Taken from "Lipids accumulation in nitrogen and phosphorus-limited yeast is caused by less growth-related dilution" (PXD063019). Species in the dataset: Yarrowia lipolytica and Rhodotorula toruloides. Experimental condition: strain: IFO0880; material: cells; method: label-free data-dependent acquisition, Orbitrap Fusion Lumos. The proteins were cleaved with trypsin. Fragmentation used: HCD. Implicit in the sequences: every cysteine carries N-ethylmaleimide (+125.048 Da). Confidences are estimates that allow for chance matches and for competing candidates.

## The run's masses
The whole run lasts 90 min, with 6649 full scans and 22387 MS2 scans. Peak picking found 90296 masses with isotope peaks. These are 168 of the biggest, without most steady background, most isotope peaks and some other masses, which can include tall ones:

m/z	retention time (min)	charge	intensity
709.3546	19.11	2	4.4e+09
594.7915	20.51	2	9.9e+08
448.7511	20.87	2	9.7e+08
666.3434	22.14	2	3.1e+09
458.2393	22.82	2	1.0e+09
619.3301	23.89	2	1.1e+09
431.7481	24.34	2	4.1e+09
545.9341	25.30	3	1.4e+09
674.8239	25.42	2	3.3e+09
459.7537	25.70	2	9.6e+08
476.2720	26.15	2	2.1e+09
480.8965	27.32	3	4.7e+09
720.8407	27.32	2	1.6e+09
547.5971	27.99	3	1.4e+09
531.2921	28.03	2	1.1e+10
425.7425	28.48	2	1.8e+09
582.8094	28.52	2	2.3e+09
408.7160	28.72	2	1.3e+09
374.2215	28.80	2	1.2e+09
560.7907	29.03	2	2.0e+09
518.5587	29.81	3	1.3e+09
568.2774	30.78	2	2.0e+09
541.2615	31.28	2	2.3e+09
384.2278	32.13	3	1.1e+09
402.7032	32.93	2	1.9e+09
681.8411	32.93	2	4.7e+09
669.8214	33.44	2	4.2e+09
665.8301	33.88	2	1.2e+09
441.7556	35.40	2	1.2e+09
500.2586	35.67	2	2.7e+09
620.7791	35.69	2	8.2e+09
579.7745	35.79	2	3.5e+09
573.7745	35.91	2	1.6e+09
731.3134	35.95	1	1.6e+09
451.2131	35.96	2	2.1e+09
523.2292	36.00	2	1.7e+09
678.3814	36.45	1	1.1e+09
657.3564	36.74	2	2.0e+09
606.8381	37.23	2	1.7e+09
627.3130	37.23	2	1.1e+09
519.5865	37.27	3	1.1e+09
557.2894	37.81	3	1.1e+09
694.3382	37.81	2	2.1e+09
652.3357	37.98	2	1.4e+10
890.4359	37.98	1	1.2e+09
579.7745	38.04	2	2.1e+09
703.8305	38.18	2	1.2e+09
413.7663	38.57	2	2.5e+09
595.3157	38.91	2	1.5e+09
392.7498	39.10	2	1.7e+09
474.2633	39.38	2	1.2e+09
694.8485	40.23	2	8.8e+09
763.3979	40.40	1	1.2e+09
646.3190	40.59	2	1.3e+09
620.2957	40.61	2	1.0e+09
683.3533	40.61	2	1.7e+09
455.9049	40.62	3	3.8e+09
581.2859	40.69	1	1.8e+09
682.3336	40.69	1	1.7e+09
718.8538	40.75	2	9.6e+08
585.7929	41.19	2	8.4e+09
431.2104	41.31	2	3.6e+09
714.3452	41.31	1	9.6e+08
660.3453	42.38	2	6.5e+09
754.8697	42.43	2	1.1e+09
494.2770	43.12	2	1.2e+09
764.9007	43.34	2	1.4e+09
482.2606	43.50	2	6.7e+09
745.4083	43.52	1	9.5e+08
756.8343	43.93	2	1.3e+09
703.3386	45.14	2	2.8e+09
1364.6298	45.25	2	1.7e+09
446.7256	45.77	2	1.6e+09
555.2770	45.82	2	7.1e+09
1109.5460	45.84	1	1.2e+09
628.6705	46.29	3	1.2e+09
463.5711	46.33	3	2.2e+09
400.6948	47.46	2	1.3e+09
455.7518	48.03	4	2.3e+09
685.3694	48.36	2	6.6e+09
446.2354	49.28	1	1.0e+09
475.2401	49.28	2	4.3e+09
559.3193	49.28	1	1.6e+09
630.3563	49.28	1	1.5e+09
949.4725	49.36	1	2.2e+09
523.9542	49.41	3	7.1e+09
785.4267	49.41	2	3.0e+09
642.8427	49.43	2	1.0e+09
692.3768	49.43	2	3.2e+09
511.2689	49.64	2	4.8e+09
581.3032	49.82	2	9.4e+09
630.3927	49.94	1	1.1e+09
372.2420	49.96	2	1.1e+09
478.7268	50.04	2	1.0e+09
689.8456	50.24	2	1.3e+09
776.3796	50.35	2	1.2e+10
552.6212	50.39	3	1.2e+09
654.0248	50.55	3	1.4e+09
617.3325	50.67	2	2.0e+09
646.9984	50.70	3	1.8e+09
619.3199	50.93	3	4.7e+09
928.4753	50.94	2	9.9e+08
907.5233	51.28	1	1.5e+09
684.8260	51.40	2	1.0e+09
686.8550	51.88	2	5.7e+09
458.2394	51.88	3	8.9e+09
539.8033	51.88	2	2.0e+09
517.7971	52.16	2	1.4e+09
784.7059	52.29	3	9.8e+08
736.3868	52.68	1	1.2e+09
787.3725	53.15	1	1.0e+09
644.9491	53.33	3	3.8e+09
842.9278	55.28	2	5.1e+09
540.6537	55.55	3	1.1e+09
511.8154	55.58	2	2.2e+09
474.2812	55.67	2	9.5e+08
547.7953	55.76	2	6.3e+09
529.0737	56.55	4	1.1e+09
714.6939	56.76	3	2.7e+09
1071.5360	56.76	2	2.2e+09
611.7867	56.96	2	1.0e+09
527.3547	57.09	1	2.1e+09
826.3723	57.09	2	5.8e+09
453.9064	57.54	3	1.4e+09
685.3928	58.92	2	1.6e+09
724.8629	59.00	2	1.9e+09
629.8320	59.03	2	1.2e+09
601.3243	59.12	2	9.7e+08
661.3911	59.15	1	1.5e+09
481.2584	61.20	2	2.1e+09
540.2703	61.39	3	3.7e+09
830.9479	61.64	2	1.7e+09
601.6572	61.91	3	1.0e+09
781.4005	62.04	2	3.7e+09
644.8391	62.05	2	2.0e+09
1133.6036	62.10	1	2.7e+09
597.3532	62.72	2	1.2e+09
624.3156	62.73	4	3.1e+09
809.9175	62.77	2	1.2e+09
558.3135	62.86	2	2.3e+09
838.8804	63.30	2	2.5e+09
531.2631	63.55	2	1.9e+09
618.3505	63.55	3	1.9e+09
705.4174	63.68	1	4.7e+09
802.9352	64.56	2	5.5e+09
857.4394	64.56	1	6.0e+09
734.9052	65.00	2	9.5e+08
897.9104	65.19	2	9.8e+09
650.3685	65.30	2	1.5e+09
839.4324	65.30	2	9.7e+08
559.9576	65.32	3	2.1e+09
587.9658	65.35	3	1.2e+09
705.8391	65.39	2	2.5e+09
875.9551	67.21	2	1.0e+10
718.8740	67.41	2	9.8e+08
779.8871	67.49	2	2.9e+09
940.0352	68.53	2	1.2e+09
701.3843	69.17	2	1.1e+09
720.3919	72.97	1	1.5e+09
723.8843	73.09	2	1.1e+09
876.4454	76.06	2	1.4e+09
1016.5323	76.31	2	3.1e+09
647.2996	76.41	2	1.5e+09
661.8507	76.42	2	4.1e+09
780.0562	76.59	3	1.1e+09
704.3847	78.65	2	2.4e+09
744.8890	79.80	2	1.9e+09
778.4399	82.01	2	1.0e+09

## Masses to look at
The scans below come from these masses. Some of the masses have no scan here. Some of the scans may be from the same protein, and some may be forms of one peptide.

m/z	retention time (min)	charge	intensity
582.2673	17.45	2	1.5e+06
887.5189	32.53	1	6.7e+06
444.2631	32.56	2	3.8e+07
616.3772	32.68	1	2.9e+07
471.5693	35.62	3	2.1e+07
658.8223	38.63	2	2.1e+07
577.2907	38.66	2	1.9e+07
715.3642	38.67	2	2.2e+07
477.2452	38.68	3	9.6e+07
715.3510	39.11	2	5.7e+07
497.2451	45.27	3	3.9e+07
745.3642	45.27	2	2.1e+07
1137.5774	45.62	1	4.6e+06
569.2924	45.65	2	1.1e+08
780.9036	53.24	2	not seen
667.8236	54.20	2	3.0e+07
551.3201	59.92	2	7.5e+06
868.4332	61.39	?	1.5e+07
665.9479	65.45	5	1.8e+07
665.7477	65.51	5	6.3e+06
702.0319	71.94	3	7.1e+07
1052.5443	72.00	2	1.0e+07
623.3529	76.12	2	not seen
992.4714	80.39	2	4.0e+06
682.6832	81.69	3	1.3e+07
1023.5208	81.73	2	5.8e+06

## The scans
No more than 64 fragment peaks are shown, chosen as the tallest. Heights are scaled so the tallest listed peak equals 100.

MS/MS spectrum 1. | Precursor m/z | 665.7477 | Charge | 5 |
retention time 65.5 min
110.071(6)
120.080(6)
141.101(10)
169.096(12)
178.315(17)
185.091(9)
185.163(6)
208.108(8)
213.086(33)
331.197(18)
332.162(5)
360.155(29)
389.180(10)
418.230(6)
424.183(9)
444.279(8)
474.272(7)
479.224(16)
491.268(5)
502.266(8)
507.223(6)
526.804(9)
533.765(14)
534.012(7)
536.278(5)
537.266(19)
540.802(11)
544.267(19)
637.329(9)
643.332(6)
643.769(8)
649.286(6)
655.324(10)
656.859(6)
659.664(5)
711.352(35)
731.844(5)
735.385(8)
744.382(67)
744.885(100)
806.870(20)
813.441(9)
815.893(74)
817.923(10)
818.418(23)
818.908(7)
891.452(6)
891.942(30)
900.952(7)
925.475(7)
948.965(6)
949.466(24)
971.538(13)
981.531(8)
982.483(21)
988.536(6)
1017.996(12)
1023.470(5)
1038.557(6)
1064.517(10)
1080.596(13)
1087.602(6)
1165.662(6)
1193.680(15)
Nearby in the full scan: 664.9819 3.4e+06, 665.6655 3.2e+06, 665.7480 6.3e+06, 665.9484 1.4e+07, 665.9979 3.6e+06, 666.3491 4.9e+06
Interpreted peaks:
y11 1064.517
y15²⁺ 731.844
y17²⁺ +PA 815.893
y17³⁺ 544.267
y19²⁺ +GL 900.952
y20²⁺ +Y 982.483
y20³⁺ 655.324
y21²⁺ +A 1017.996
y22³⁺ +P 711.352
b8 813.441
b10 +PA 981.531
b10²⁺ 491.268
b11 +V 1080.596
b11²⁺ 540.802
b12 +L 1193.680
y10-H2O 949.466
y19-H2O²⁺ 891.942
b3-NH3²⁺ 208.108
internal-PAY 332.162
internal-PAYG 389.180
internal-PAYGL 502.266
H immonium 110.071
F immonium 120.080
Best match: FRQGPLGGPAVLPAYGLPAGGFHPSPAHAASNGR
How sure: 90%
Competing matches: n/a
Protein: 5'-3' exoribonuclease 1 (AAT19DRAFT_8917, A0A2T0AIM4)

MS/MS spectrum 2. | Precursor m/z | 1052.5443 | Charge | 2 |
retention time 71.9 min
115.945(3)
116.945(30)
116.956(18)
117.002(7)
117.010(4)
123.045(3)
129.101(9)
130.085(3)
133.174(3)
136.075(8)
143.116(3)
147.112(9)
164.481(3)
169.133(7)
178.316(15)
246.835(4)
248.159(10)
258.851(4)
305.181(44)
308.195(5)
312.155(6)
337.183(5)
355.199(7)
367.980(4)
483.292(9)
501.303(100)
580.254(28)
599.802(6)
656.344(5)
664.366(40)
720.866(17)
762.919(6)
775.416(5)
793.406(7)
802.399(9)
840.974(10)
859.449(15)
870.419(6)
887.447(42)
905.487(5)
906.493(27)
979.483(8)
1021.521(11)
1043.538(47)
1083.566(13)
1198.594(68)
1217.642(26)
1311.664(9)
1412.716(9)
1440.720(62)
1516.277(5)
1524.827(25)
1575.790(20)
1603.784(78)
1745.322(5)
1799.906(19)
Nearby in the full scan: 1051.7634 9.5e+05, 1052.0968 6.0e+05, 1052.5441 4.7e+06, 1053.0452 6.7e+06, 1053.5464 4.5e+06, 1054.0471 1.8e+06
Interpreted peaks:
y1 +K 147.112
y2 +T 248.159
y3 +G 305.181
y5 +PV 501.303
y6 +Y 664.366
y7 +E 793.406
y8 +I 906.493
y9 +D 1021.521
y11 +PV 1217.642
y14 +PPI 1524.827
y14²⁺ 762.919
y15²⁺ +R 840.974
y16²⁺ +E 905.487
b4 580.254
b7 +PPI 887.447
b9 +PV 1083.566
b10 +D 1198.594
b10²⁺ 599.802
b11 +I 1311.664
b11²⁺ 656.344
b12 +E 1440.720
b12²⁺ 720.866
b13 +Y 1603.784
b13²⁺ 802.399
b15 +PV 1799.906
b17²⁺ +GT 979.483
y1-H2O 129.101
y1-NH3 130.085
y5-H2O 483.292
b7-NH3 870.419
a7 859.449
a12 1412.716
a13 1575.790
precursor-H2O²⁺ 1043.538
internal-PPI 308.195
internal-PVD 312.155
internal-PVGT 355.199
Y immonium 136.075
Best match: YMERPPIPVDIEYPVGTK
How sure: 99%
Competing matches: n/a
Protein: 5'-3' exoribonuclease 1 (AAT19DRAFT_8917, A0A2T0AIM4)

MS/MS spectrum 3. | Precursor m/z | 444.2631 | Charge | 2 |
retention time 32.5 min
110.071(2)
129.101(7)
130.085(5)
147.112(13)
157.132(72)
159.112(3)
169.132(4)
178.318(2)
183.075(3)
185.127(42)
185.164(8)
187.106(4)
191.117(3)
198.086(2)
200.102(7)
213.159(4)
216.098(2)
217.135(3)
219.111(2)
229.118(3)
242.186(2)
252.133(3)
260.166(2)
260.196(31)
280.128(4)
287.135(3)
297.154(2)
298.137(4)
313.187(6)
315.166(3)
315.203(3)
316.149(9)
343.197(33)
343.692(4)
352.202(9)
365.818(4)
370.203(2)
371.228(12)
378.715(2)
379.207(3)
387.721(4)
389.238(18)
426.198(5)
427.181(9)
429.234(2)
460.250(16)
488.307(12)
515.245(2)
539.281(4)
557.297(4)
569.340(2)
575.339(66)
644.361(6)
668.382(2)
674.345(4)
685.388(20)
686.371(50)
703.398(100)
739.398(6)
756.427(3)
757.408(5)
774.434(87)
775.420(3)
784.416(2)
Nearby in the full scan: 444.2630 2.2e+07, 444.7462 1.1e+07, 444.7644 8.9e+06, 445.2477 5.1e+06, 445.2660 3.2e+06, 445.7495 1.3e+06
Interpreted peaks:
y1 +K 147.112
y2 +L 260.196
y3 +E 389.238
y4 +V 488.307
y5 +S 575.339
y6 +Q 703.398
y6²⁺ 352.202
y7 +A 774.434
y7²⁺ 387.721
b2 +LA 185.127
b3 +Q 313.187
y1-H2O 129.101
y1-NH3 130.085
y2-H2O 242.186
y3-H2O 371.228
y6-H2O 685.388
y6-NH3 686.371
y6-H2O²⁺ 343.197
y6-NH3²⁺ 343.692
y7-H2O 756.427
y7-NH3 757.408
y7-H2O²⁺ 378.715
y7-NH3²⁺ 379.207
a2 157.132
internal-SV-CO 159.112
internal-SV 187.106
internal-QS-H2O 198.086
internal-AQ 200.102
internal-QS 216.098
internal-VE 229.118
internal-AQS 287.135
internal-QSV-H2O 297.154
internal-SVE-H2O 298.137
internal-QSV 315.166
internal-SVE 316.149
internal-SVEL 429.234
Best match: LAQSVELK
How sure: 99%
Competing matches: n/a
Protein: Mitochondrial Rho GTPase 1 (Rt10032_c13g5181, A0A511KNR1)

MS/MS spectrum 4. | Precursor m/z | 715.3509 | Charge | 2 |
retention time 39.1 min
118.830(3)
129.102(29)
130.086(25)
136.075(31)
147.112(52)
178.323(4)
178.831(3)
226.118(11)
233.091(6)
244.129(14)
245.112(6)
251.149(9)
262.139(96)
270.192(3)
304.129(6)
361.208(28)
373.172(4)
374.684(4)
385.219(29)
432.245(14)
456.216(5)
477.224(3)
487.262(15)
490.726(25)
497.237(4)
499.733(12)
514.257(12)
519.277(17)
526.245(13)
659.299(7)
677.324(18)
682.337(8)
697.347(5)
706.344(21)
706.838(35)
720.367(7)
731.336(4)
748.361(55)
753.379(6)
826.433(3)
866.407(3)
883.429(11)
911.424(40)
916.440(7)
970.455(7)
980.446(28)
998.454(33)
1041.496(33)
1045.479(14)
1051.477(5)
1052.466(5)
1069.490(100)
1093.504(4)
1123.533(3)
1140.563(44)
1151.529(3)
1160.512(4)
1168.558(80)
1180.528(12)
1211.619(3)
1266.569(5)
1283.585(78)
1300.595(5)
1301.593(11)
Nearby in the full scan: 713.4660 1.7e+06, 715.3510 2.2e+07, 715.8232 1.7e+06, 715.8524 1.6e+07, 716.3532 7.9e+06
Interpreted peaks:
y1 +K 147.112
y2 +D 262.139
y3 +V 361.208
y4 +A 432.245
y5 +S 519.277
y6 +Y 682.337
y7 +A 753.379
y8 +Y 916.440
y9 +E 1045.479
y10 +D 1160.512
b2 +RL 270.192
b3 +D 385.219
b4 +E 514.257
b5 +Y 677.324
b6 +A 748.361
b6²⁺ 374.684
b7 +Y 911.424
b7²⁺ 456.216
b8 +S 998.454
b8²⁺ 499.733
b9 +A 1069.490
b10 +V 1168.558
b11 +D 1283.585
y1-H2O 129.102
y1-NH3 130.086
y2-H2O 244.129
y2-NH3 245.112
b4-NH3 497.237
b6-NH3 731.336
b8-H2O 980.446
b8-H2O²⁺ 490.726
b9-H2O 1051.477
b9-NH3 1052.466
b9-H2O²⁺ 526.245
b10-NH3 1151.529
b11-NH3 1266.569
a6 720.367
a7 883.429
a8 970.455
a9 1041.496
a10 1140.563
precursor-H2O²⁺ 706.344
precursor-NH3²⁺ 706.838
internal-SAVD 373.172
Y immonium 136.075
Best match: RLDEYAYSAVDK
How sure: 99%
Competing matches: n/a
Protein: FGENESH: predicted gene_16.2 protein (FGENESH: predicted gene_16.2, A0A0K3CRI9)

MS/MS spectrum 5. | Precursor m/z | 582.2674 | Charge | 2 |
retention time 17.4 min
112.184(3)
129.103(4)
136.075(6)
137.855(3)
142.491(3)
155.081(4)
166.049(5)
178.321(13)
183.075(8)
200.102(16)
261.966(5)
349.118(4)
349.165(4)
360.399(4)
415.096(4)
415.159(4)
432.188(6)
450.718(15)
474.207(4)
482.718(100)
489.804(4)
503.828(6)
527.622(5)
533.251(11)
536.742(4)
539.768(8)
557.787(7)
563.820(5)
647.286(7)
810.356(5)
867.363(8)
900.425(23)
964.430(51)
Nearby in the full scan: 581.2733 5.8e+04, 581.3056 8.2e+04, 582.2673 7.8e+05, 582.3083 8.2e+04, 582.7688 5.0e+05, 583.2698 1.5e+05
Interpreted peaks:
y4 533.251
y5 +N 647.286
y6 +Y 810.356
y8 +PG 964.430
y8²⁺ 482.718
b2 +AQ 200.102
y8-CH4SO 900.425
y8-CH4SO²⁺ 450.718
y8-NH3²⁺ 474.207
b2-NH3 183.075
internal-PG 155.081
internal-PGYN 432.188
Y immonium 136.075
Best match: AQPGYNPNM[+15.9949]R
How sure: 90%
Competing matches: n/a
Protein: 5'-3' exoribonuclease 1 (AAT19DRAFT_8917, A0A2T0AIM4)

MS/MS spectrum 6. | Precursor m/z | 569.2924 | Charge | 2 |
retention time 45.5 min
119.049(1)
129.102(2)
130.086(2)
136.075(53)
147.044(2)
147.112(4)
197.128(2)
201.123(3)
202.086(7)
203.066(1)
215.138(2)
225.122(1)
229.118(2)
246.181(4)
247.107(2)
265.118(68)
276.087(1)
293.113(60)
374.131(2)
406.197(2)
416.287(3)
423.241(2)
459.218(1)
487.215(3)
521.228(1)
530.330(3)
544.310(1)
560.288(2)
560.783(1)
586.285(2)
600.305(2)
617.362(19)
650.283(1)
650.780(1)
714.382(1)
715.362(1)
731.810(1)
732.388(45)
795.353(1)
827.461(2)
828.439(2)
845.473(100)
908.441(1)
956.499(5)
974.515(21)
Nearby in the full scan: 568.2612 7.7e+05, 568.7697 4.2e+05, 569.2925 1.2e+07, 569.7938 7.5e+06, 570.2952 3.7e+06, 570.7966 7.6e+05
Interpreted peaks:
y1 +K 147.112
y2 +V 246.181
y4 +GL 416.287
y5 +N 530.330
y6 +S 617.362
y7 +D 732.388
y8 +I 845.473
y8²⁺ 423.241
y9 +E 974.515
b2 +YE 293.113
b3 +I 406.197
b4 +D 521.228
y1-H2O 129.102
y1-NH3 130.086
y7-H2O 714.382
y7-NH3 715.362
y8-H2O 827.461
y8-NH3 828.439
y9-H2O 956.499
a2 265.118
precursor-H2O²⁺ 560.288
precursor-NH3²⁺ 560.783
internal-ID-CO 201.123
internal-DS 203.066
internal-ID 229.118
internal-DSNG 374.131
Y immonium 136.075
Best match: YEIDSNGLVK
How sure: 99%
Competing matches: n/a
Protein: 5'-3' exoribonuclease 1 (AAT19DRAFT_8917, A0A2T0AIM4)

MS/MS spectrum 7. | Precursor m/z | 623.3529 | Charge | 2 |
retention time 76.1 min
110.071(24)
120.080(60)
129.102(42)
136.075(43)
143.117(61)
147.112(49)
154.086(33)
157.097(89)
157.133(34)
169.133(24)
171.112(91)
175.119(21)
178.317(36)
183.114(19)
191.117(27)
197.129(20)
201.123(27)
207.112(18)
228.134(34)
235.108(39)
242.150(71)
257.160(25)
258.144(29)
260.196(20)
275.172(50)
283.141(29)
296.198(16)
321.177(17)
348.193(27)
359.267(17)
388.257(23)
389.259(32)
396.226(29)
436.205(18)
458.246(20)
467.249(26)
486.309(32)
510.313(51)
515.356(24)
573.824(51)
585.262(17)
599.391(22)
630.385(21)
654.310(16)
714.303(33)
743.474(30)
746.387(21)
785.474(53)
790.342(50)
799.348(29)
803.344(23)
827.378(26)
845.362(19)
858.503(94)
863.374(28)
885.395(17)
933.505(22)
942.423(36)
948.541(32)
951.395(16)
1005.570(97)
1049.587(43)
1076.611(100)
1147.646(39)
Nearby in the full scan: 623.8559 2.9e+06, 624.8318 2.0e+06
Interpreted peaks:
y1 +R 175.119
y3 +TI 389.259
y4 +P 486.309
y5 +L 599.391
y6 +W 785.474
y7 +Y 948.541
y8 +T 1049.587
y9²⁺ +P 573.824
b2 +VP 197.129
a2 169.133
Y immonium 136.075
Best match: VPTYWLPTIR
How sure: 90%
Competing matches: n/a
Protein: Mitochondrial Rho GTPase 1 (Rt10032_c13g5181, A0A511KNR1)

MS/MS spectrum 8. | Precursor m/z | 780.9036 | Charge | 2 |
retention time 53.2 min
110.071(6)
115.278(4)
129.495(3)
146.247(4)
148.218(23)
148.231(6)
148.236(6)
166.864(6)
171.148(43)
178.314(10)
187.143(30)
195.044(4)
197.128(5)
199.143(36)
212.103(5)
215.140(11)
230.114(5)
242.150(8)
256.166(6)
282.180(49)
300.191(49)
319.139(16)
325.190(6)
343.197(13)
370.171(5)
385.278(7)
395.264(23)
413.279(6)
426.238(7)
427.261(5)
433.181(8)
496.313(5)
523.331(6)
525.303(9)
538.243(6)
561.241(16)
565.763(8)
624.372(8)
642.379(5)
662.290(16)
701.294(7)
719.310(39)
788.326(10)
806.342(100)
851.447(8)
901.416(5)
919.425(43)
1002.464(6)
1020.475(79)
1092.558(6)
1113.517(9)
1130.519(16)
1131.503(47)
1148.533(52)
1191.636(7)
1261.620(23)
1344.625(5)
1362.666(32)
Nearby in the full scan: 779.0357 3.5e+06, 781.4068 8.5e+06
Interpreted peaks:
y2 +HY 319.139
y3 +N 433.181
y5 +GA 561.241
y6 +T 662.290
y7 +G 719.310
y8 +S 806.342
y9 +I 919.425
y10 +T 1020.475
y11 +Q 1148.533
y12 +I 1261.620
y13 +T 1362.666
b2 +VV 199.143
b3 +T 300.191
b4 +I 413.279
b6 +QT 642.379
y7-H2O 701.294
y8-H2O 788.326
y9-H2O 901.416
y10-H2O 1002.464
y11-H2O 1130.519
y11-NH3 1131.503
y11-H2O²⁺ 565.763
b3-H2O 282.180
b4-H2O 395.264
b6-H2O 624.372
a2 171.148
a4 385.278
internal-TI-CO 187.143
internal-TI-H2O 197.128
internal-QT-H2O 212.103
internal-TI 215.140
internal-QT 230.114
internal-IQ 242.150
internal-TIQ 343.197
H immonium 110.071
Best match: VVTIQTISGTGANHY
How sure: 99%
Competing matches: n/a
Protein: Aspartate aminotransferase (FGENESH: predicted gene_1.503, A0A0K3C7K8)

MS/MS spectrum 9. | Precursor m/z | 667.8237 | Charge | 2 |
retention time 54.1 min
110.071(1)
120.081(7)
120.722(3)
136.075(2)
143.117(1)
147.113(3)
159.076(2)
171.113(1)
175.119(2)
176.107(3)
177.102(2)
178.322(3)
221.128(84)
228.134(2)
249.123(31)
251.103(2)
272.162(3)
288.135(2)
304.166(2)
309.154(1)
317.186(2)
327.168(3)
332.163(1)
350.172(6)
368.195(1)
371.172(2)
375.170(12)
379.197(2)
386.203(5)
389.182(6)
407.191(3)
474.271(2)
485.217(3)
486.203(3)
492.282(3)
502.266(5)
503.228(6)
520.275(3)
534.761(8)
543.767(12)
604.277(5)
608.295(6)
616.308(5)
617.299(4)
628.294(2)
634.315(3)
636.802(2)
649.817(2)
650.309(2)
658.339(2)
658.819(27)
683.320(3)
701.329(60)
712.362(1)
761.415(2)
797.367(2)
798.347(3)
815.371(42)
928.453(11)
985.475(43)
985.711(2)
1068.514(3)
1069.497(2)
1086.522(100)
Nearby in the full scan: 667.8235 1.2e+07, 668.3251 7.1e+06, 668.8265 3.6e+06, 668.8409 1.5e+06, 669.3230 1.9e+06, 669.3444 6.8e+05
Interpreted peaks:
y1 +K 147.113
y2 +C 375.170
y3 +Q 503.228
y4 +T 604.277
y5 +P 701.329
y6 +N 815.371
y7 +L 928.453
y8 +G 985.475
y9 +T 1086.522
y9²⁺ 543.767
y10²⁺ +F 617.299
b2 +TF 249.123
b3 +T 350.172
b4 +G 407.191
b5 +L 520.275
b6 +N 634.315
y3-H2O 485.217
y3-NH3 486.203
y5-H2O 683.320
y6-H2O 797.367
y6-NH3 798.347
y9-H2O 1068.514
y9-NH3 1069.497
y9-H2O²⁺ 534.761
y10-H2O²⁺ 608.295
b3-H2O 332.163
b4-H2O 389.182
b5-H2O 502.266
b6-H2O 616.308
a2 221.128
a4 379.197
a5 492.282
precursor-H2O²⁺ 658.819
internal-GL-CO 143.117
internal-TG 159.076
internal-GL 171.113
internal-LN 228.134
internal-TGL 272.162
internal-PTQ-H2O 309.154
internal-PTQ 327.168
internal-TGLN 386.203
F immonium 120.081
Best match: TFTGLNPTQCK
How sure: 99%
Competing matches: n/a
Protein: Aspartate aminotransferase (FGENESH: predicted gene_1.503, A0A0K3C7K8)

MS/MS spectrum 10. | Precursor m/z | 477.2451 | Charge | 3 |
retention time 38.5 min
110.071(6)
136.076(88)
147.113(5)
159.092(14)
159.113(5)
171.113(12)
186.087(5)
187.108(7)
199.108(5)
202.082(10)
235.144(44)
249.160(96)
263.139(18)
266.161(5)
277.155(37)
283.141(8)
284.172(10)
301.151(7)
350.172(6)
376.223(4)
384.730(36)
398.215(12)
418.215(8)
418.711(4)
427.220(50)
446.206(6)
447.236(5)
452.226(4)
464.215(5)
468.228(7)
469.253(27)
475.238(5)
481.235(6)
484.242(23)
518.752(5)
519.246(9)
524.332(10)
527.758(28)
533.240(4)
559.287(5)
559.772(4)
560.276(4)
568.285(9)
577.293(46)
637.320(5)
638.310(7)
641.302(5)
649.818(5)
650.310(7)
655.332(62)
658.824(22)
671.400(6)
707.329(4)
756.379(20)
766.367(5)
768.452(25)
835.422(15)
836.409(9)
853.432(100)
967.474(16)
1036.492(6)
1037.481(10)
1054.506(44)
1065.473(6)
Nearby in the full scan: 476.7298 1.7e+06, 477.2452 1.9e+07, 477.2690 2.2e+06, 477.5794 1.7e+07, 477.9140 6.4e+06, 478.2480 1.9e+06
Interpreted peaks:
y1 +K 147.113
y2 +H 284.172
y3 +N 398.215
y4 +A 469.253
y5 +W 655.332
y6 +T 756.379
y7 +P 853.432
y7²⁺ 427.220
y8 +N 967.474
y8²⁺ 484.242
y9 +S 1054.506
y9²⁺ 527.758
y11²⁺ +YV 658.824
b2 +IY 277.155
b3 +V 376.223
b5 +SN 577.293
y2-H2O 266.161
y4-NH3 452.226
y5-NH3 638.310
y7-H2O 835.422
y7-NH3 836.409
y7-H2O²⁺ 418.215
y7-NH3²⁺ 418.711
y8-H2O²⁺ 475.238
y9-H2O 1036.492
y9-NH3 1037.481
y9-H2O²⁺ 518.752
y9-NH3²⁺ 519.246
y10-H2O²⁺ 568.285
y11-H2O²⁺ 649.818
y11-NH3²⁺ 650.310
b5-H2O 559.287
b5-NH3 560.276
a2 249.160
internal-VS-CO 159.113
internal-PT-CO 171.113
internal-AN 186.087
internal-VS 187.108
internal-PT 199.108
internal-SN 202.082
internal-YV-CO 235.144
internal-YV 263.139
internal-VSN-H2O 283.141
internal-VSN 301.151
internal-YVS 350.172
internal-YVSN 464.215
internal-PTWANH 707.329
H immonium 110.071
Y immonium 136.076
W immonium 159.092
Best match: IYVSNPTWANHK
How sure: 99%
Competing matches: n/a
Protein: Aspartate aminotransferase (FGENESH: predicted gene_1.503, A0A0K3C7K8)

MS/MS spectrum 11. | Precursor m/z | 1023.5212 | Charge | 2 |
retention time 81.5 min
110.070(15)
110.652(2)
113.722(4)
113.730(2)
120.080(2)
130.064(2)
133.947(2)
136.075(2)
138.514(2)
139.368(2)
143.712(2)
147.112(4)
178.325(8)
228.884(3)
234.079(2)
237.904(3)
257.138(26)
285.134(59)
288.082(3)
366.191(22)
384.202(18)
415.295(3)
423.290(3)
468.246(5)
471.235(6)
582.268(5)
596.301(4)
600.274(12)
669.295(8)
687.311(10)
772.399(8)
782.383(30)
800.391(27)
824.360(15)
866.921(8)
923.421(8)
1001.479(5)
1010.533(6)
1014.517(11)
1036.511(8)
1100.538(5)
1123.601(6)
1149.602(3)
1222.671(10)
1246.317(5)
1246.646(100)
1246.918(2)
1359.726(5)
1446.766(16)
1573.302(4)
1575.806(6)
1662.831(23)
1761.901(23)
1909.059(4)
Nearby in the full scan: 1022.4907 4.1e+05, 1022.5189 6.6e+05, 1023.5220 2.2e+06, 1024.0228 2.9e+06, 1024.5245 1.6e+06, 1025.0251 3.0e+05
Interpreted peaks:
y1 +K 147.112
y4 +SYA 468.246
y5 +Q 596.301
y6 +C 824.360
y7 +V 923.421
y8 +L 1036.511
y9 +L 1149.602
y10 +P 1246.646
y11 +I 1359.726
y12 +S 1446.766
y13 +E 1575.806
y14 +S 1662.831
y15 +V 1761.901
b2 +HF 285.134
b3 +V 384.202
b4 +S 471.235
b5 +E 600.274
b6 +S 687.311
b7 +I 800.391
b9 +PL 1010.533
b10 +L 1123.601
b11 +V 1222.671
b3-H2O 366.191
b5-H2O 582.268
b6-H2O 669.295
b7-H2O 782.383
a2 257.138
a7 772.399
precursor-H2O²⁺ 1014.517
H immonium 110.070
F immonium 120.080
Y immonium 136.075
Best match: HFVSESIPLLVCQSYAK
How sure: 99%
Competing matches: n/a
Protein: Aspartate aminotransferase (FGENESH: predicted gene_1.503, A0A0K3C7K8)

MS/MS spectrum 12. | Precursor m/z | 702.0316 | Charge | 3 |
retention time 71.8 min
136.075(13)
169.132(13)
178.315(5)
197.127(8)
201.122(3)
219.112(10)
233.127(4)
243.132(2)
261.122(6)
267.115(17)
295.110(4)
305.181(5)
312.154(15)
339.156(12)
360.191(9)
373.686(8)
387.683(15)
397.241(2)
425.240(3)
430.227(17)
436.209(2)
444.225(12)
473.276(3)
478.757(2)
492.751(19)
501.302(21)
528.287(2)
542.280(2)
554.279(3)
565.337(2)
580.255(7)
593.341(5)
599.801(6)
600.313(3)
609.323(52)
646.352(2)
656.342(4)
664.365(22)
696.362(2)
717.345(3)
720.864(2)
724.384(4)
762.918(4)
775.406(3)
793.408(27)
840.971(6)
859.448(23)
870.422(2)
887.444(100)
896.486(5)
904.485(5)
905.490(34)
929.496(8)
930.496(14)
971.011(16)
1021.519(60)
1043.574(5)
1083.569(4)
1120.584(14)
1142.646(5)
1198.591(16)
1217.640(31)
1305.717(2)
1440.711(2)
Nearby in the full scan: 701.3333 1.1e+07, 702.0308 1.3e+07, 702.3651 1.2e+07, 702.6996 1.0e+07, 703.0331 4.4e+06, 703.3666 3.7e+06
Same neutral mass as scan 2, in a different charge state and at about the same time. Recurring here: that scan's y5, y6, y7, y9, y11, y14²⁺, y15²⁺ and y16²⁺.
Interpreted peaks:
y3 +GTK 305.181
y5 +PV 501.302
y6 +Y 664.365
y7 +E 793.408
y9 +DI 1021.519
y10 +V 1120.584
y11 +P 1217.640
y11²⁺ 609.323
y14²⁺ +PPI 762.918
y15²⁺ +R 840.971
y16²⁺ +E 905.490
y17²⁺ +M 971.011
b2 +YM 295.110
b4 +ER 580.255
b5²⁺ +P 339.156
b6²⁺ +P 387.683
b7 +I 887.444
b7²⁺ 444.225
b8²⁺ +P 492.751
b9 +V 1083.569
b9²⁺ 542.280
b10 +D 1198.591
b10²⁺ 599.801
b11²⁺ +I 656.342
b12 +E 1440.711
b12²⁺ 720.864
y6-H2O 646.352
y11-H2O²⁺ 600.313
y16-H2O²⁺ 896.486
b7-NH3 870.422
a2 267.115
a7 859.448
internal-PV-CO 169.132
internal-PV 197.127
internal-YP-CO 233.127
internal-IE 243.132
internal-YP 261.122
internal-PVD 312.154
internal-YPV 360.191
internal-IPVD 425.240
internal-PVDIE 554.279
internal-PVDIEY 717.345
Y immonium 136.075
Best match: YMERPPIPVDIEYPVGTK
How sure: 99%
Competing matches: n/a
Protein: 5'-3' exoribonuclease 1 (AAT19DRAFT_8917, A0A2T0AIM4)

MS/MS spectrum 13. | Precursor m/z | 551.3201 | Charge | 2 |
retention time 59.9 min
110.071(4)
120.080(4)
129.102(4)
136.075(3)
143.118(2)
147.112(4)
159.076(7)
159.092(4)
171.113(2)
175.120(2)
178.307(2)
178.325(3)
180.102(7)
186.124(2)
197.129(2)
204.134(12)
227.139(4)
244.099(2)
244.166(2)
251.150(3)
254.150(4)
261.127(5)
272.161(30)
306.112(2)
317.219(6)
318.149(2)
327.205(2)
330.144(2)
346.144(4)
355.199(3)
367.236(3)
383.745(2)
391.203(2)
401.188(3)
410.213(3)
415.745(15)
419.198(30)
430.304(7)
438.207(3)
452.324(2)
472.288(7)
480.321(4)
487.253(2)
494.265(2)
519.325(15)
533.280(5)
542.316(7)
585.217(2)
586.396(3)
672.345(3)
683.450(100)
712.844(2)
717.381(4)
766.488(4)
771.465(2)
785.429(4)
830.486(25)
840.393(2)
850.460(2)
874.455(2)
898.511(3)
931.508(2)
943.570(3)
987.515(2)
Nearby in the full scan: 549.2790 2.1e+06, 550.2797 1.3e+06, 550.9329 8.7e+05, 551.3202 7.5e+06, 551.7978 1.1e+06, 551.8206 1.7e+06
Interpreted peaks:
y1 +K 147.112
y2 +G 204.134
y3 +L 317.219
y4 +L 430.304
y6 +GV 586.396
y7 +P 683.450
y8 +M[+15.9949] 830.486
y8²⁺ 415.745
y9 +L 943.570
y9²⁺ 472.288
b2 +TG 159.076
b3 +L 272.161
b4 +M[+15.9949] 419.198
b7 +PGV 672.345
b8 +L 785.429
b9 +L 898.511
y1-H2O 129.102
y2-H2O 186.124
y8-CH4SO 766.488
y8-CH4SO²⁺ 383.745
b3-H2O 254.150
b4-CH4SO 355.199
b4-H2O 401.188
a3 244.166
a4 391.203
precursor-CH4SO²⁺ 519.325
precursor-H2O²⁺ 542.316
internal-GL-CO 143.118
internal-GL 171.113
internal-LM[+15.9949] 261.127
internal-GLM[+15.9949] 318.149
internal-PGVL 367.236
internal-PGVLL 480.321
Best match: TGLM[+15.9949]PGVLLGK
How sure: 99%
Competing matches: n/a
Protein: 5'-3' exoribonuclease 1 (AAT19DRAFT_8917, A0A2T0AIM4)

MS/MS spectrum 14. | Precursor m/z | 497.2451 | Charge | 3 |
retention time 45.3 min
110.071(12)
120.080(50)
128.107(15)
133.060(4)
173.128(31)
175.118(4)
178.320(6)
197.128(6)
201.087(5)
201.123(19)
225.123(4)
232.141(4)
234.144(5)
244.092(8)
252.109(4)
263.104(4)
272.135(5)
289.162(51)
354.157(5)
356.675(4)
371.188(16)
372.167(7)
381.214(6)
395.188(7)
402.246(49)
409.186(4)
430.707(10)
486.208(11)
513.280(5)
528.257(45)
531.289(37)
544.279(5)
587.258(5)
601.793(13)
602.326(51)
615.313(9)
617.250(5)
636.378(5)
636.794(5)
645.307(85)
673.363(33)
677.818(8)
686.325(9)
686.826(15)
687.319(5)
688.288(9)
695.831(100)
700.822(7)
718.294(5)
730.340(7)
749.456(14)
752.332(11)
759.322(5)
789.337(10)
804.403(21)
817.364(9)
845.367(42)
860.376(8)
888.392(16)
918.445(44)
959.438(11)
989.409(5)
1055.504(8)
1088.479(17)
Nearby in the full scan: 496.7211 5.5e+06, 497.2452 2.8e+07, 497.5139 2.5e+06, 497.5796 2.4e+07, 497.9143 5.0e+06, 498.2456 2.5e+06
Interpreted peaks:
y1 +R 175.118
y2 +G 232.141
y3 +G 289.162
y4 +I 402.246
y5 +E 531.289
y6 +A 602.326
y7 +A 673.363
y8 +M 804.403
y9 +N 918.445
y10 +H 1055.504
y10²⁺ 528.257
y11²⁺ +F 601.793
y12²⁺ +S 645.307
y13²⁺ +T 695.831
b2 +VT 201.123
b6 686.325
b7 +M 817.364
b7²⁺ 409.186
b9 +AA 959.438
b10 +E 1088.479
y3-NH3 272.135
y5-H2O 513.280
y12-NH3²⁺ 636.794
y13-H2O²⁺ 686.826
y13-NH3²⁺ 687.319
a2 173.128
internal-AE 201.087
internal-HN 252.109
internal-SFH-H2O 354.157
internal-SFH 372.167
internal-SFHN 486.208
H immonium 110.071
F immonium 120.080
Best match: VTSFHNMAAEIGGR
How sure: 99%
Competing matches: n/a
Protein: Inositol-1-monophosphatase (AAT19DRAFT_13708, A0A2T0ACD3)

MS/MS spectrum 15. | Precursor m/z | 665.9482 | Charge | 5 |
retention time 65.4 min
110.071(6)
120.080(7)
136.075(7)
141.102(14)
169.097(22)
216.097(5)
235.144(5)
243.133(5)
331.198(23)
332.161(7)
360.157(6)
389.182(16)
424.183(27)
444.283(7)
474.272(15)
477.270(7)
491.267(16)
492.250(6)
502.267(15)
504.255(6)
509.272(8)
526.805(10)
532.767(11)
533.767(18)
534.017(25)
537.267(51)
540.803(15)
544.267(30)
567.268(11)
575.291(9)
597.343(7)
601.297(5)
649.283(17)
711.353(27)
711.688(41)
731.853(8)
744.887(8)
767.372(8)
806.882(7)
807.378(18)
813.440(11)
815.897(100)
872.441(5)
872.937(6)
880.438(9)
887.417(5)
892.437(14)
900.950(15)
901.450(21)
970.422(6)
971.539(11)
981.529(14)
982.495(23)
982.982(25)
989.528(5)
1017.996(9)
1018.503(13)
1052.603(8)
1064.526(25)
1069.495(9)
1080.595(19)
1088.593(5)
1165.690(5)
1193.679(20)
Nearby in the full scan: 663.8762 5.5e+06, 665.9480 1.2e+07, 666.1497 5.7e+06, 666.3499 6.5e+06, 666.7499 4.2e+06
Interpreted peaks:
y5 504.255
y6 +A 575.291
y9 +PAH 880.438
y11 +PS 1064.526
y11²⁺ 532.767
y12²⁺ +H 601.297
y15²⁺ +GGF 731.853
y16²⁺ +A 767.372
y17²⁺ +P 815.897
y17³⁺ 544.267
y18²⁺ +L 872.441
y19²⁺ +G 900.950
y21²⁺ +AY 1017.996
y22³⁺ +P 711.353
b8 813.440
b10 +PA 981.529
b10²⁺ 491.267
b11 +V 1080.595
b11²⁺ 540.803
b12 +L 1193.679
b12²⁺ 597.343
y17-NH3²⁺ 807.378
y19-NH3²⁺ 892.437
a11 1052.603
a12 1165.690
internal-PA-CO 141.102
internal-PA 169.097
internal-PAY 332.161
internal-PAYG 389.182
internal-PAYGL 502.267
internal-PAGGFH 567.268
H immonium 110.071
F immonium 120.080
Y immonium 136.075
y22³⁺ M+1 711.688
y18²⁺ M+1 872.937
y19²⁺ M+1 901.450
y21²⁺ M+1 1018.503
Best match: FRQGPLGGPAVLPAYGLPAGGFHPSPAHAASNGR via the M+1 peak
How sure: 90%
Competing matches: n/a
Protein: 5'-3' exoribonuclease 1 (AAT19DRAFT_8917, A0A2T0AIM4)

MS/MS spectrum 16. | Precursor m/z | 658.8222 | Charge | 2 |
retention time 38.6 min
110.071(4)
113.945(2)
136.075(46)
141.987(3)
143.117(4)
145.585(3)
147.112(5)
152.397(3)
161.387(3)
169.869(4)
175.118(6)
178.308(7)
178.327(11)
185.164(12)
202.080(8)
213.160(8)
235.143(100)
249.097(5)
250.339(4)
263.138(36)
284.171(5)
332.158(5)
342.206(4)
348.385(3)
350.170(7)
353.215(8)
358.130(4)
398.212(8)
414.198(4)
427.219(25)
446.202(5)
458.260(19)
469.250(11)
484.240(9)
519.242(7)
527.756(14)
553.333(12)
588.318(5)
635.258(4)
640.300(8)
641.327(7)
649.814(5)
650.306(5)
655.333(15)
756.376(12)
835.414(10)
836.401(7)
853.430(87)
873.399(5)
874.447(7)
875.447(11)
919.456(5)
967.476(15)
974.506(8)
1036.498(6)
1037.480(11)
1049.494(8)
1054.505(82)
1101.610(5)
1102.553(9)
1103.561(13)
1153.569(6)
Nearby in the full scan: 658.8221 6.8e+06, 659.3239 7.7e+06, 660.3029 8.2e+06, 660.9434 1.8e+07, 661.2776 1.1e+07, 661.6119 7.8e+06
Compared with scan 10, this peptide measures about 113.08 Da lighter. Recurring here: scan 10's y5, y6, y7, y7²⁺, y8, y8²⁺, y9 and y9²⁺. Shifted by that mass: scan 10's b3 to 263.138 (b2 here).
Interpreted peaks:
y1 +K 147.112
y2 +H 284.171
y3 +N 398.212
y4 +A 469.250
y5 +W 655.333
y6 +T 756.376
y7 +P 853.430
y7²⁺ 427.219
y8 +N 967.476
y8²⁺ 484.240
y9 +S 1054.505
y9²⁺ 527.756
y10 +V 1153.569
b2 +YV 263.138
b3 +S 350.170
y7-H2O 835.414
y7-NH3 836.401
y9-H2O 1036.498
y9-NH3 1037.480
y9-NH3²⁺ 519.242
b3-H2O 332.158
b4-H2O 446.202
a2 235.143
precursor-H2O²⁺ 649.814
precursor-NH3²⁺ 650.306
internal-SN 202.080
H immonium 110.071
Y immonium 136.075
Best match: YVSNPTWANHK
How sure: 99%
Competing matches: n/a
Protein: Aspartate aminotransferase (FGENESH: predicted gene_1.503, A0A0K3C7K8)

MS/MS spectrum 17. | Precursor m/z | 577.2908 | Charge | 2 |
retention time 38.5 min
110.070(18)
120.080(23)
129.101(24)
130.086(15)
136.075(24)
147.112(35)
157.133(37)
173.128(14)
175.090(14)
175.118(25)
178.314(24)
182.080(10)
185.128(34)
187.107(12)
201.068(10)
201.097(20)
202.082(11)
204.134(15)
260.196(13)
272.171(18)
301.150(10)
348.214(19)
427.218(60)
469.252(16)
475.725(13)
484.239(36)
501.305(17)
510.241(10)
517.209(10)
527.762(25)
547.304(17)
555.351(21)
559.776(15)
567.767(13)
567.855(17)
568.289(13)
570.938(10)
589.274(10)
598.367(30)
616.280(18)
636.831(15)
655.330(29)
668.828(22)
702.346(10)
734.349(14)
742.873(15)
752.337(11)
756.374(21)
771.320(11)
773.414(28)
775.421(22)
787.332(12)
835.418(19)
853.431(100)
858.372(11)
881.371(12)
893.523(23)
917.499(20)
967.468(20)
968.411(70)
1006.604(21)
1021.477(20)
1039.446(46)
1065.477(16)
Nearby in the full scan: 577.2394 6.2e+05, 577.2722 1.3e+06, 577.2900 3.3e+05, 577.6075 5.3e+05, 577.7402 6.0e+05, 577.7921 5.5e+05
Relative to scan 16, the neutral mass is about 163.06 Da lighter. The two peak together, so the shorter may have broken off the longer in the ion source. Recurring here: that scan's y1, y4, y5, y7, y7²⁺, y8, y8²⁺ and y9²⁺. Shifted by that mass: scan 16's b3 to 187.107 (b2 here).
Interpreted peaks:
y1 +K 147.112
y4 +ANH 469.252
y5 +W 655.330
y7 +PT 853.431
y7²⁺ 427.218
y8 +N 967.468
y8²⁺ 484.239
y9²⁺ +S 527.762
b2 +VS 187.107
b3 +N 301.150
b7 756.374
y1-H2O 129.101
y1-NH3 130.086
y7-H2O 835.418
y8-NH3²⁺ 475.725
precursor-H2O²⁺ 568.289
H immonium 110.070
Best match: VSNPTWANHK
How sure: 99%
Competing matches: n/a
Protein: Aspartate aminotransferase (FGENESH: predicted gene_1.503, A0A0K3C7K8)

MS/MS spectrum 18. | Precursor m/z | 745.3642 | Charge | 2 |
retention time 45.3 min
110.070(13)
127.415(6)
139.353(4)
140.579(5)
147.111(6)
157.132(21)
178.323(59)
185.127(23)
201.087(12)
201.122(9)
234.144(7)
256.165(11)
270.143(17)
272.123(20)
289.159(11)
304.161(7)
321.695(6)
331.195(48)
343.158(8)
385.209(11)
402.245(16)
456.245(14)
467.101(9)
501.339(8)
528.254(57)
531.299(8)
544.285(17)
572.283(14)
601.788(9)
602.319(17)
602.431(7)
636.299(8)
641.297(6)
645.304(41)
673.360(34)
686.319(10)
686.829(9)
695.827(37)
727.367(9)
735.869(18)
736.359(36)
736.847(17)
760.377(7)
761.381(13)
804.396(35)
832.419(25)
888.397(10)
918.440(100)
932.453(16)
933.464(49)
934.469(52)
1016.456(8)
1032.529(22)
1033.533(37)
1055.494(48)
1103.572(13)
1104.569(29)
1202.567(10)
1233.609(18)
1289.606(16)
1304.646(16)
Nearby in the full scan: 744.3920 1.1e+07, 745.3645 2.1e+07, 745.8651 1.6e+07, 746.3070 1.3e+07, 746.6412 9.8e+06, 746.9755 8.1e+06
Same neutral mass as scan 14, in a different charge state and at about the same time. Recurring here: that scan's y7, y8, y9, y10, y10²⁺, y11²⁺, y12²⁺ and y13²⁺.
Interpreted peaks:
y3 +GGR 289.159
y4 +I 402.245
y6 +AE 602.319
y7 +A 673.360
y8 +M 804.396
y9 +N 918.440
y10 +H 1055.494
y10²⁺ 528.254
y11 +F 1202.567
y11²⁺ 601.788
y12 +S 1289.606
y12²⁺ 645.304
y13²⁺ +T 695.827
b2 +VT 201.122
b5 +SFH 572.283
b6 +N 686.319
b8 +MA 888.397
y12-H2O²⁺ 636.299
y13-H2O²⁺ 686.829
b3-H2O 270.143
a5 544.285
precursor-H2O²⁺ 736.359
precursor-NH3²⁺ 736.847
internal-AE 201.087
internal-AAE 272.123
internal-AAEI 385.209
H immonium 110.070
Best match: VTSFHNMAAEIGGR
How sure: 99%
Competing matches: n/a
Protein: Inositol-1-monophosphatase (AAT19DRAFT_13708, A0A2T0ACD3)

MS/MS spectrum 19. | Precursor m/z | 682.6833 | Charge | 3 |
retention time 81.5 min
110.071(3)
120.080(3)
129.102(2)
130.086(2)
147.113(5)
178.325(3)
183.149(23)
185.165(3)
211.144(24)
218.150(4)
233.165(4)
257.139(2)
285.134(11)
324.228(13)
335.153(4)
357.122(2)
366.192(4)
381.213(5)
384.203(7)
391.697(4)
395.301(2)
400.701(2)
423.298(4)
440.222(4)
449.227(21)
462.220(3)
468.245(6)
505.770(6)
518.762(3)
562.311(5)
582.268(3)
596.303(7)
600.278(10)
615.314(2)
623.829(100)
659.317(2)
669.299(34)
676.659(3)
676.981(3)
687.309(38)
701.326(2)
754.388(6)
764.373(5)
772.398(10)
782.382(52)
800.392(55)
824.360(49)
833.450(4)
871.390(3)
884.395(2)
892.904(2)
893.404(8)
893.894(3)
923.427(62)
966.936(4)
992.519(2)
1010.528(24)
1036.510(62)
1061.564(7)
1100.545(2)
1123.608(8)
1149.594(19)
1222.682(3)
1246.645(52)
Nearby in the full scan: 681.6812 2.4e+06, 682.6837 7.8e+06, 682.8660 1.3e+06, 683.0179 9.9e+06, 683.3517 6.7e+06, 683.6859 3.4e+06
Same neutral mass as scan 11, in a different charge state and at about the same time. Recurring here: that scan's y1, y4, y5, y6, y7, y8, y9 and y10.
Interpreted peaks:
y1 +K 147.113
y2 +A 218.150
y3 +Y 381.213
y4 +S 468.245
y5 +Q 596.303
y6 +C 824.360
y7 +V 923.427
y7²⁺ 462.220
y8 +L 1036.510
y8²⁺ 518.762
y9 +L 1149.594
y10 +P 1246.645
y10²⁺ 623.829
b2 +HF 285.134
b3 +V 384.203
b5 +SE 600.278
b6 +S 687.309
b7 +I 800.392
b7²⁺ 400.701
b8²⁺ +P 449.227
b9 +L 1010.528
b9²⁺ 505.770
b10 +L 1123.608
b10²⁺ 562.311
b11 +V 1222.682
y1-H2O 129.102
y1-NH3 130.086
y10-NH3²⁺ 615.314
b3-H2O 366.192
b5-H2O 582.268
b6-H2O 669.299
b6-H2O²⁺ 335.153
b7-H2O 782.382
b7-H2O²⁺ 391.697
b8-H2O²⁺ 440.222
b9-H2O 992.519
a2 257.139
a6 659.317
a7 772.398
internal-IP-CO 183.149
internal-IP 211.144
internal-IPL 324.228
internal-CQ 357.122
internal-PLLV 423.298
H immonium 110.071
F immonium 120.080
Best match: HFVSESIPLLVCQSYAK
How sure: 99%
Competing matches: n/a
Protein: Aspartate aminotransferase (FGENESH: predicted gene_1.503, A0A0K3C7K8)

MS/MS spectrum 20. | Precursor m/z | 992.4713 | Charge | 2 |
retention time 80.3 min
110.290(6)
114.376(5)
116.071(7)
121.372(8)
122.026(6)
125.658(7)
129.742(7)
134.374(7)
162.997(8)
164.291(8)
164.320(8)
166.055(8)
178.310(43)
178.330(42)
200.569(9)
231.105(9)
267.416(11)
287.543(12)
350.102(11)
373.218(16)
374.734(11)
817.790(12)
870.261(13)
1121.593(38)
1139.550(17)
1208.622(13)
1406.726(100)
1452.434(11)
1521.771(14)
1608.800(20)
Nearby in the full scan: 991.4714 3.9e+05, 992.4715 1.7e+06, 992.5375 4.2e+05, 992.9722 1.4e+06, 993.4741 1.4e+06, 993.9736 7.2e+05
Interpreted peaks:
y3 +PTR 373.218
y9 1121.593
y10 +S 1208.622
y12 +PT 1406.726
y13 +D 1521.771
y14 +S 1608.800
internal-M[+15.9949]SD 350.102
Best match: DLM[+15.9949]SDPTSPIIDFYPTR
How sure: 90%
Competing matches: n/a
Protein: 5'-3' exoribonuclease 1 (AAT19DRAFT_8917, A0A2T0AIM4)

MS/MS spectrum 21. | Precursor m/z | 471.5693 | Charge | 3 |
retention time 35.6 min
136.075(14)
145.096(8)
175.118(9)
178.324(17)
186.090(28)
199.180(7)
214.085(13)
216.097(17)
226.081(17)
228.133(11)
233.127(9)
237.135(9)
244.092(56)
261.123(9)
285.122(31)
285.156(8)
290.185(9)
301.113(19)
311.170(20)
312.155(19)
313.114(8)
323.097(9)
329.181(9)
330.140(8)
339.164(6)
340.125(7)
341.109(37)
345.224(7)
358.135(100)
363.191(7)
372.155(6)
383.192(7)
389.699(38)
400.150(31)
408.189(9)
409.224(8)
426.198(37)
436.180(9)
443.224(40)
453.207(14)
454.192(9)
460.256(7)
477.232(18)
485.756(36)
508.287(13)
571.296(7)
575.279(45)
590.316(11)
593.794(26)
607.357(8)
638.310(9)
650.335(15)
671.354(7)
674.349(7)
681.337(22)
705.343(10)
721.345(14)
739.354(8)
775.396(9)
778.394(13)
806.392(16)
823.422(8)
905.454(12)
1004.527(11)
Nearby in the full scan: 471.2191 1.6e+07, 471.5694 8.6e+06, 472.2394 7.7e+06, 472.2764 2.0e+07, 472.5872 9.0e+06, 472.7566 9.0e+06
Interpreted peaks:
y1 +R 175.118
y3 +VA 345.224
y4 +D 460.256
y5 +D 575.279
y6 +V 674.349
y7 +T 775.396
b6 638.310
b7 +T 739.354
b9²⁺ +VD 477.232
y4-NH3 443.224
b7-H2O 721.345
Best match: IHAGMQTVDDVAR
How sure: 99%
Competing matches: n/a
Protein: Mitochondrial Rho GTPase 1 (Rt10032_c13g5181, A0A511KNR1)
Probable second peptide in the scan: ATVHVVTDLNSEK (3+), giving y3 363.191, b5 508.287, y5 590.316, b6 607.357, y6 705.343, y7 806.392, y8 905.454, y9 1004.527

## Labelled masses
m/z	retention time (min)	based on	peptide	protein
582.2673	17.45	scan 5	AQPGYNPNM[+15.9949]R	5'-3' exoribonuclease 1 (A0A2T0AIM4)
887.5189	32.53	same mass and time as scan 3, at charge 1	LAQSVELK	Mitochondrial Rho GTPase 1 (A0A511KNR1)
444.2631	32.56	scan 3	LAQSVELK	Mitochondrial Rho GTPase 1 (A0A511KNR1)
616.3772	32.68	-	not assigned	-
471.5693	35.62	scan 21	IHAGMQTVDDVAR	Mitochondrial Rho GTPase 1 (A0A511KNR1)
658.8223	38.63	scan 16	YVSNPTWANHK	Aspartate aminotransferase (A0A0K3C7K8)
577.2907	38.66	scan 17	VSNPTWANHK	Aspartate aminotransferase (A0A0K3C7K8)
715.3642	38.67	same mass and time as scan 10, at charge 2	IYVSNPTWANHK	Aspartate aminotransferase (A0A0K3C7K8)
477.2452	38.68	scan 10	IYVSNPTWANHK	Aspartate aminotransferase (A0A0K3C7K8)
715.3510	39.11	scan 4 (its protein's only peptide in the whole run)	RLDEYAYSAVDK	FGENESH: predicted gene_16.2 protein (A0A0K3CRI9) (rests on one peptide)
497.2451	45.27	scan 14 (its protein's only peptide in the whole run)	VTSFHNMAAEIGGR	Inositol-1-monophosphatase (A0A2T0ACD3) (rests on one peptide)
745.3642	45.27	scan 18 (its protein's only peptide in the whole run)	VTSFHNMAAEIGGR	Inositol-1-monophosphatase (A0A2T0ACD3) (rests on one peptide)
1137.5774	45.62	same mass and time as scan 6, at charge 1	YEIDSNGLVK	5'-3' exoribonuclease 1 (A0A2T0AIM4)
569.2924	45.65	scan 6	YEIDSNGLVK	5'-3' exoribonuclease 1 (A0A2T0AIM4)
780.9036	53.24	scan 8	VVTIQTISGTGANHY	Aspartate aminotransferase (A0A0K3C7K8)
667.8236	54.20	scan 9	TFTGLNPTQCK	Aspartate aminotransferase (A0A0K3C7K8)
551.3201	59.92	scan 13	TGLM[+15.9949]PGVLLGK	5'-3' exoribonuclease 1 (A0A2T0AIM4)
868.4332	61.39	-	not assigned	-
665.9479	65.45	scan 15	FRQGPLGGPAVLPAYGLPAGGFHPSPAHAASNGR via the M+1 peak	5'-3' exoribonuclease 1 (A0A2T0AIM4)
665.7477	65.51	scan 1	FRQGPLGGPAVLPAYGLPAGGFHPSPAHAASNGR	5'-3' exoribonuclease 1 (A0A2T0AIM4)
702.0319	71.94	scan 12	YMERPPIPVDIEYPVGTK	5'-3' exoribonuclease 1 (A0A2T0AIM4)
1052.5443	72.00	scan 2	YMERPPIPVDIEYPVGTK	5'-3' exoribonuclease 1 (A0A2T0AIM4)
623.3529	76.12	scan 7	VPTYWLPTIR	Mitochondrial Rho GTPase 1 (A0A511KNR1)
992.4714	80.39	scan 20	DLM[+15.9949]SDPTSPIIDFYPTR	5'-3' exoribonuclease 1 (A0A2T0AIM4)
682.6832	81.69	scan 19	HFVSESIPLLVCQSYAK	Aspartate aminotransferase (A0A0K3C7K8)
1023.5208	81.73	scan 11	HFVSESIPLLVCQSYAK	Aspartate aminotransferase (A0A0K3C7K8)

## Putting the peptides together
- Scans 1, 2, 5, 6, 12, 13, 15 and 20: 6 peptides of 5'-3' exoribonuclease 1 (AAT19DRAFT_8917, A0A2T0AIM4). These scans cover residues 155-164, 649-665, 762-772, 854-863, 944-961 and 1289-1322 of its 1489 residues.
- Scans 3, 7 and 21: 3 peptides of Mitochondrial Rho GTPase 1 (Rt10032_c13g5181, A0A511KNR1). These scans cover residues 94-103, 1072-1084 and 1234-1241 of its 1266 residues.
- Scans 8, 9, 10, 11, 16, 17 and 19: 6 peptides of Aspartate aminotransferase (FGENESH: predicted gene_1.503, A0A0K3C7K8). These scans cover residues 128-142, 164-175, 272-288 and 400-410 of its 451 residues.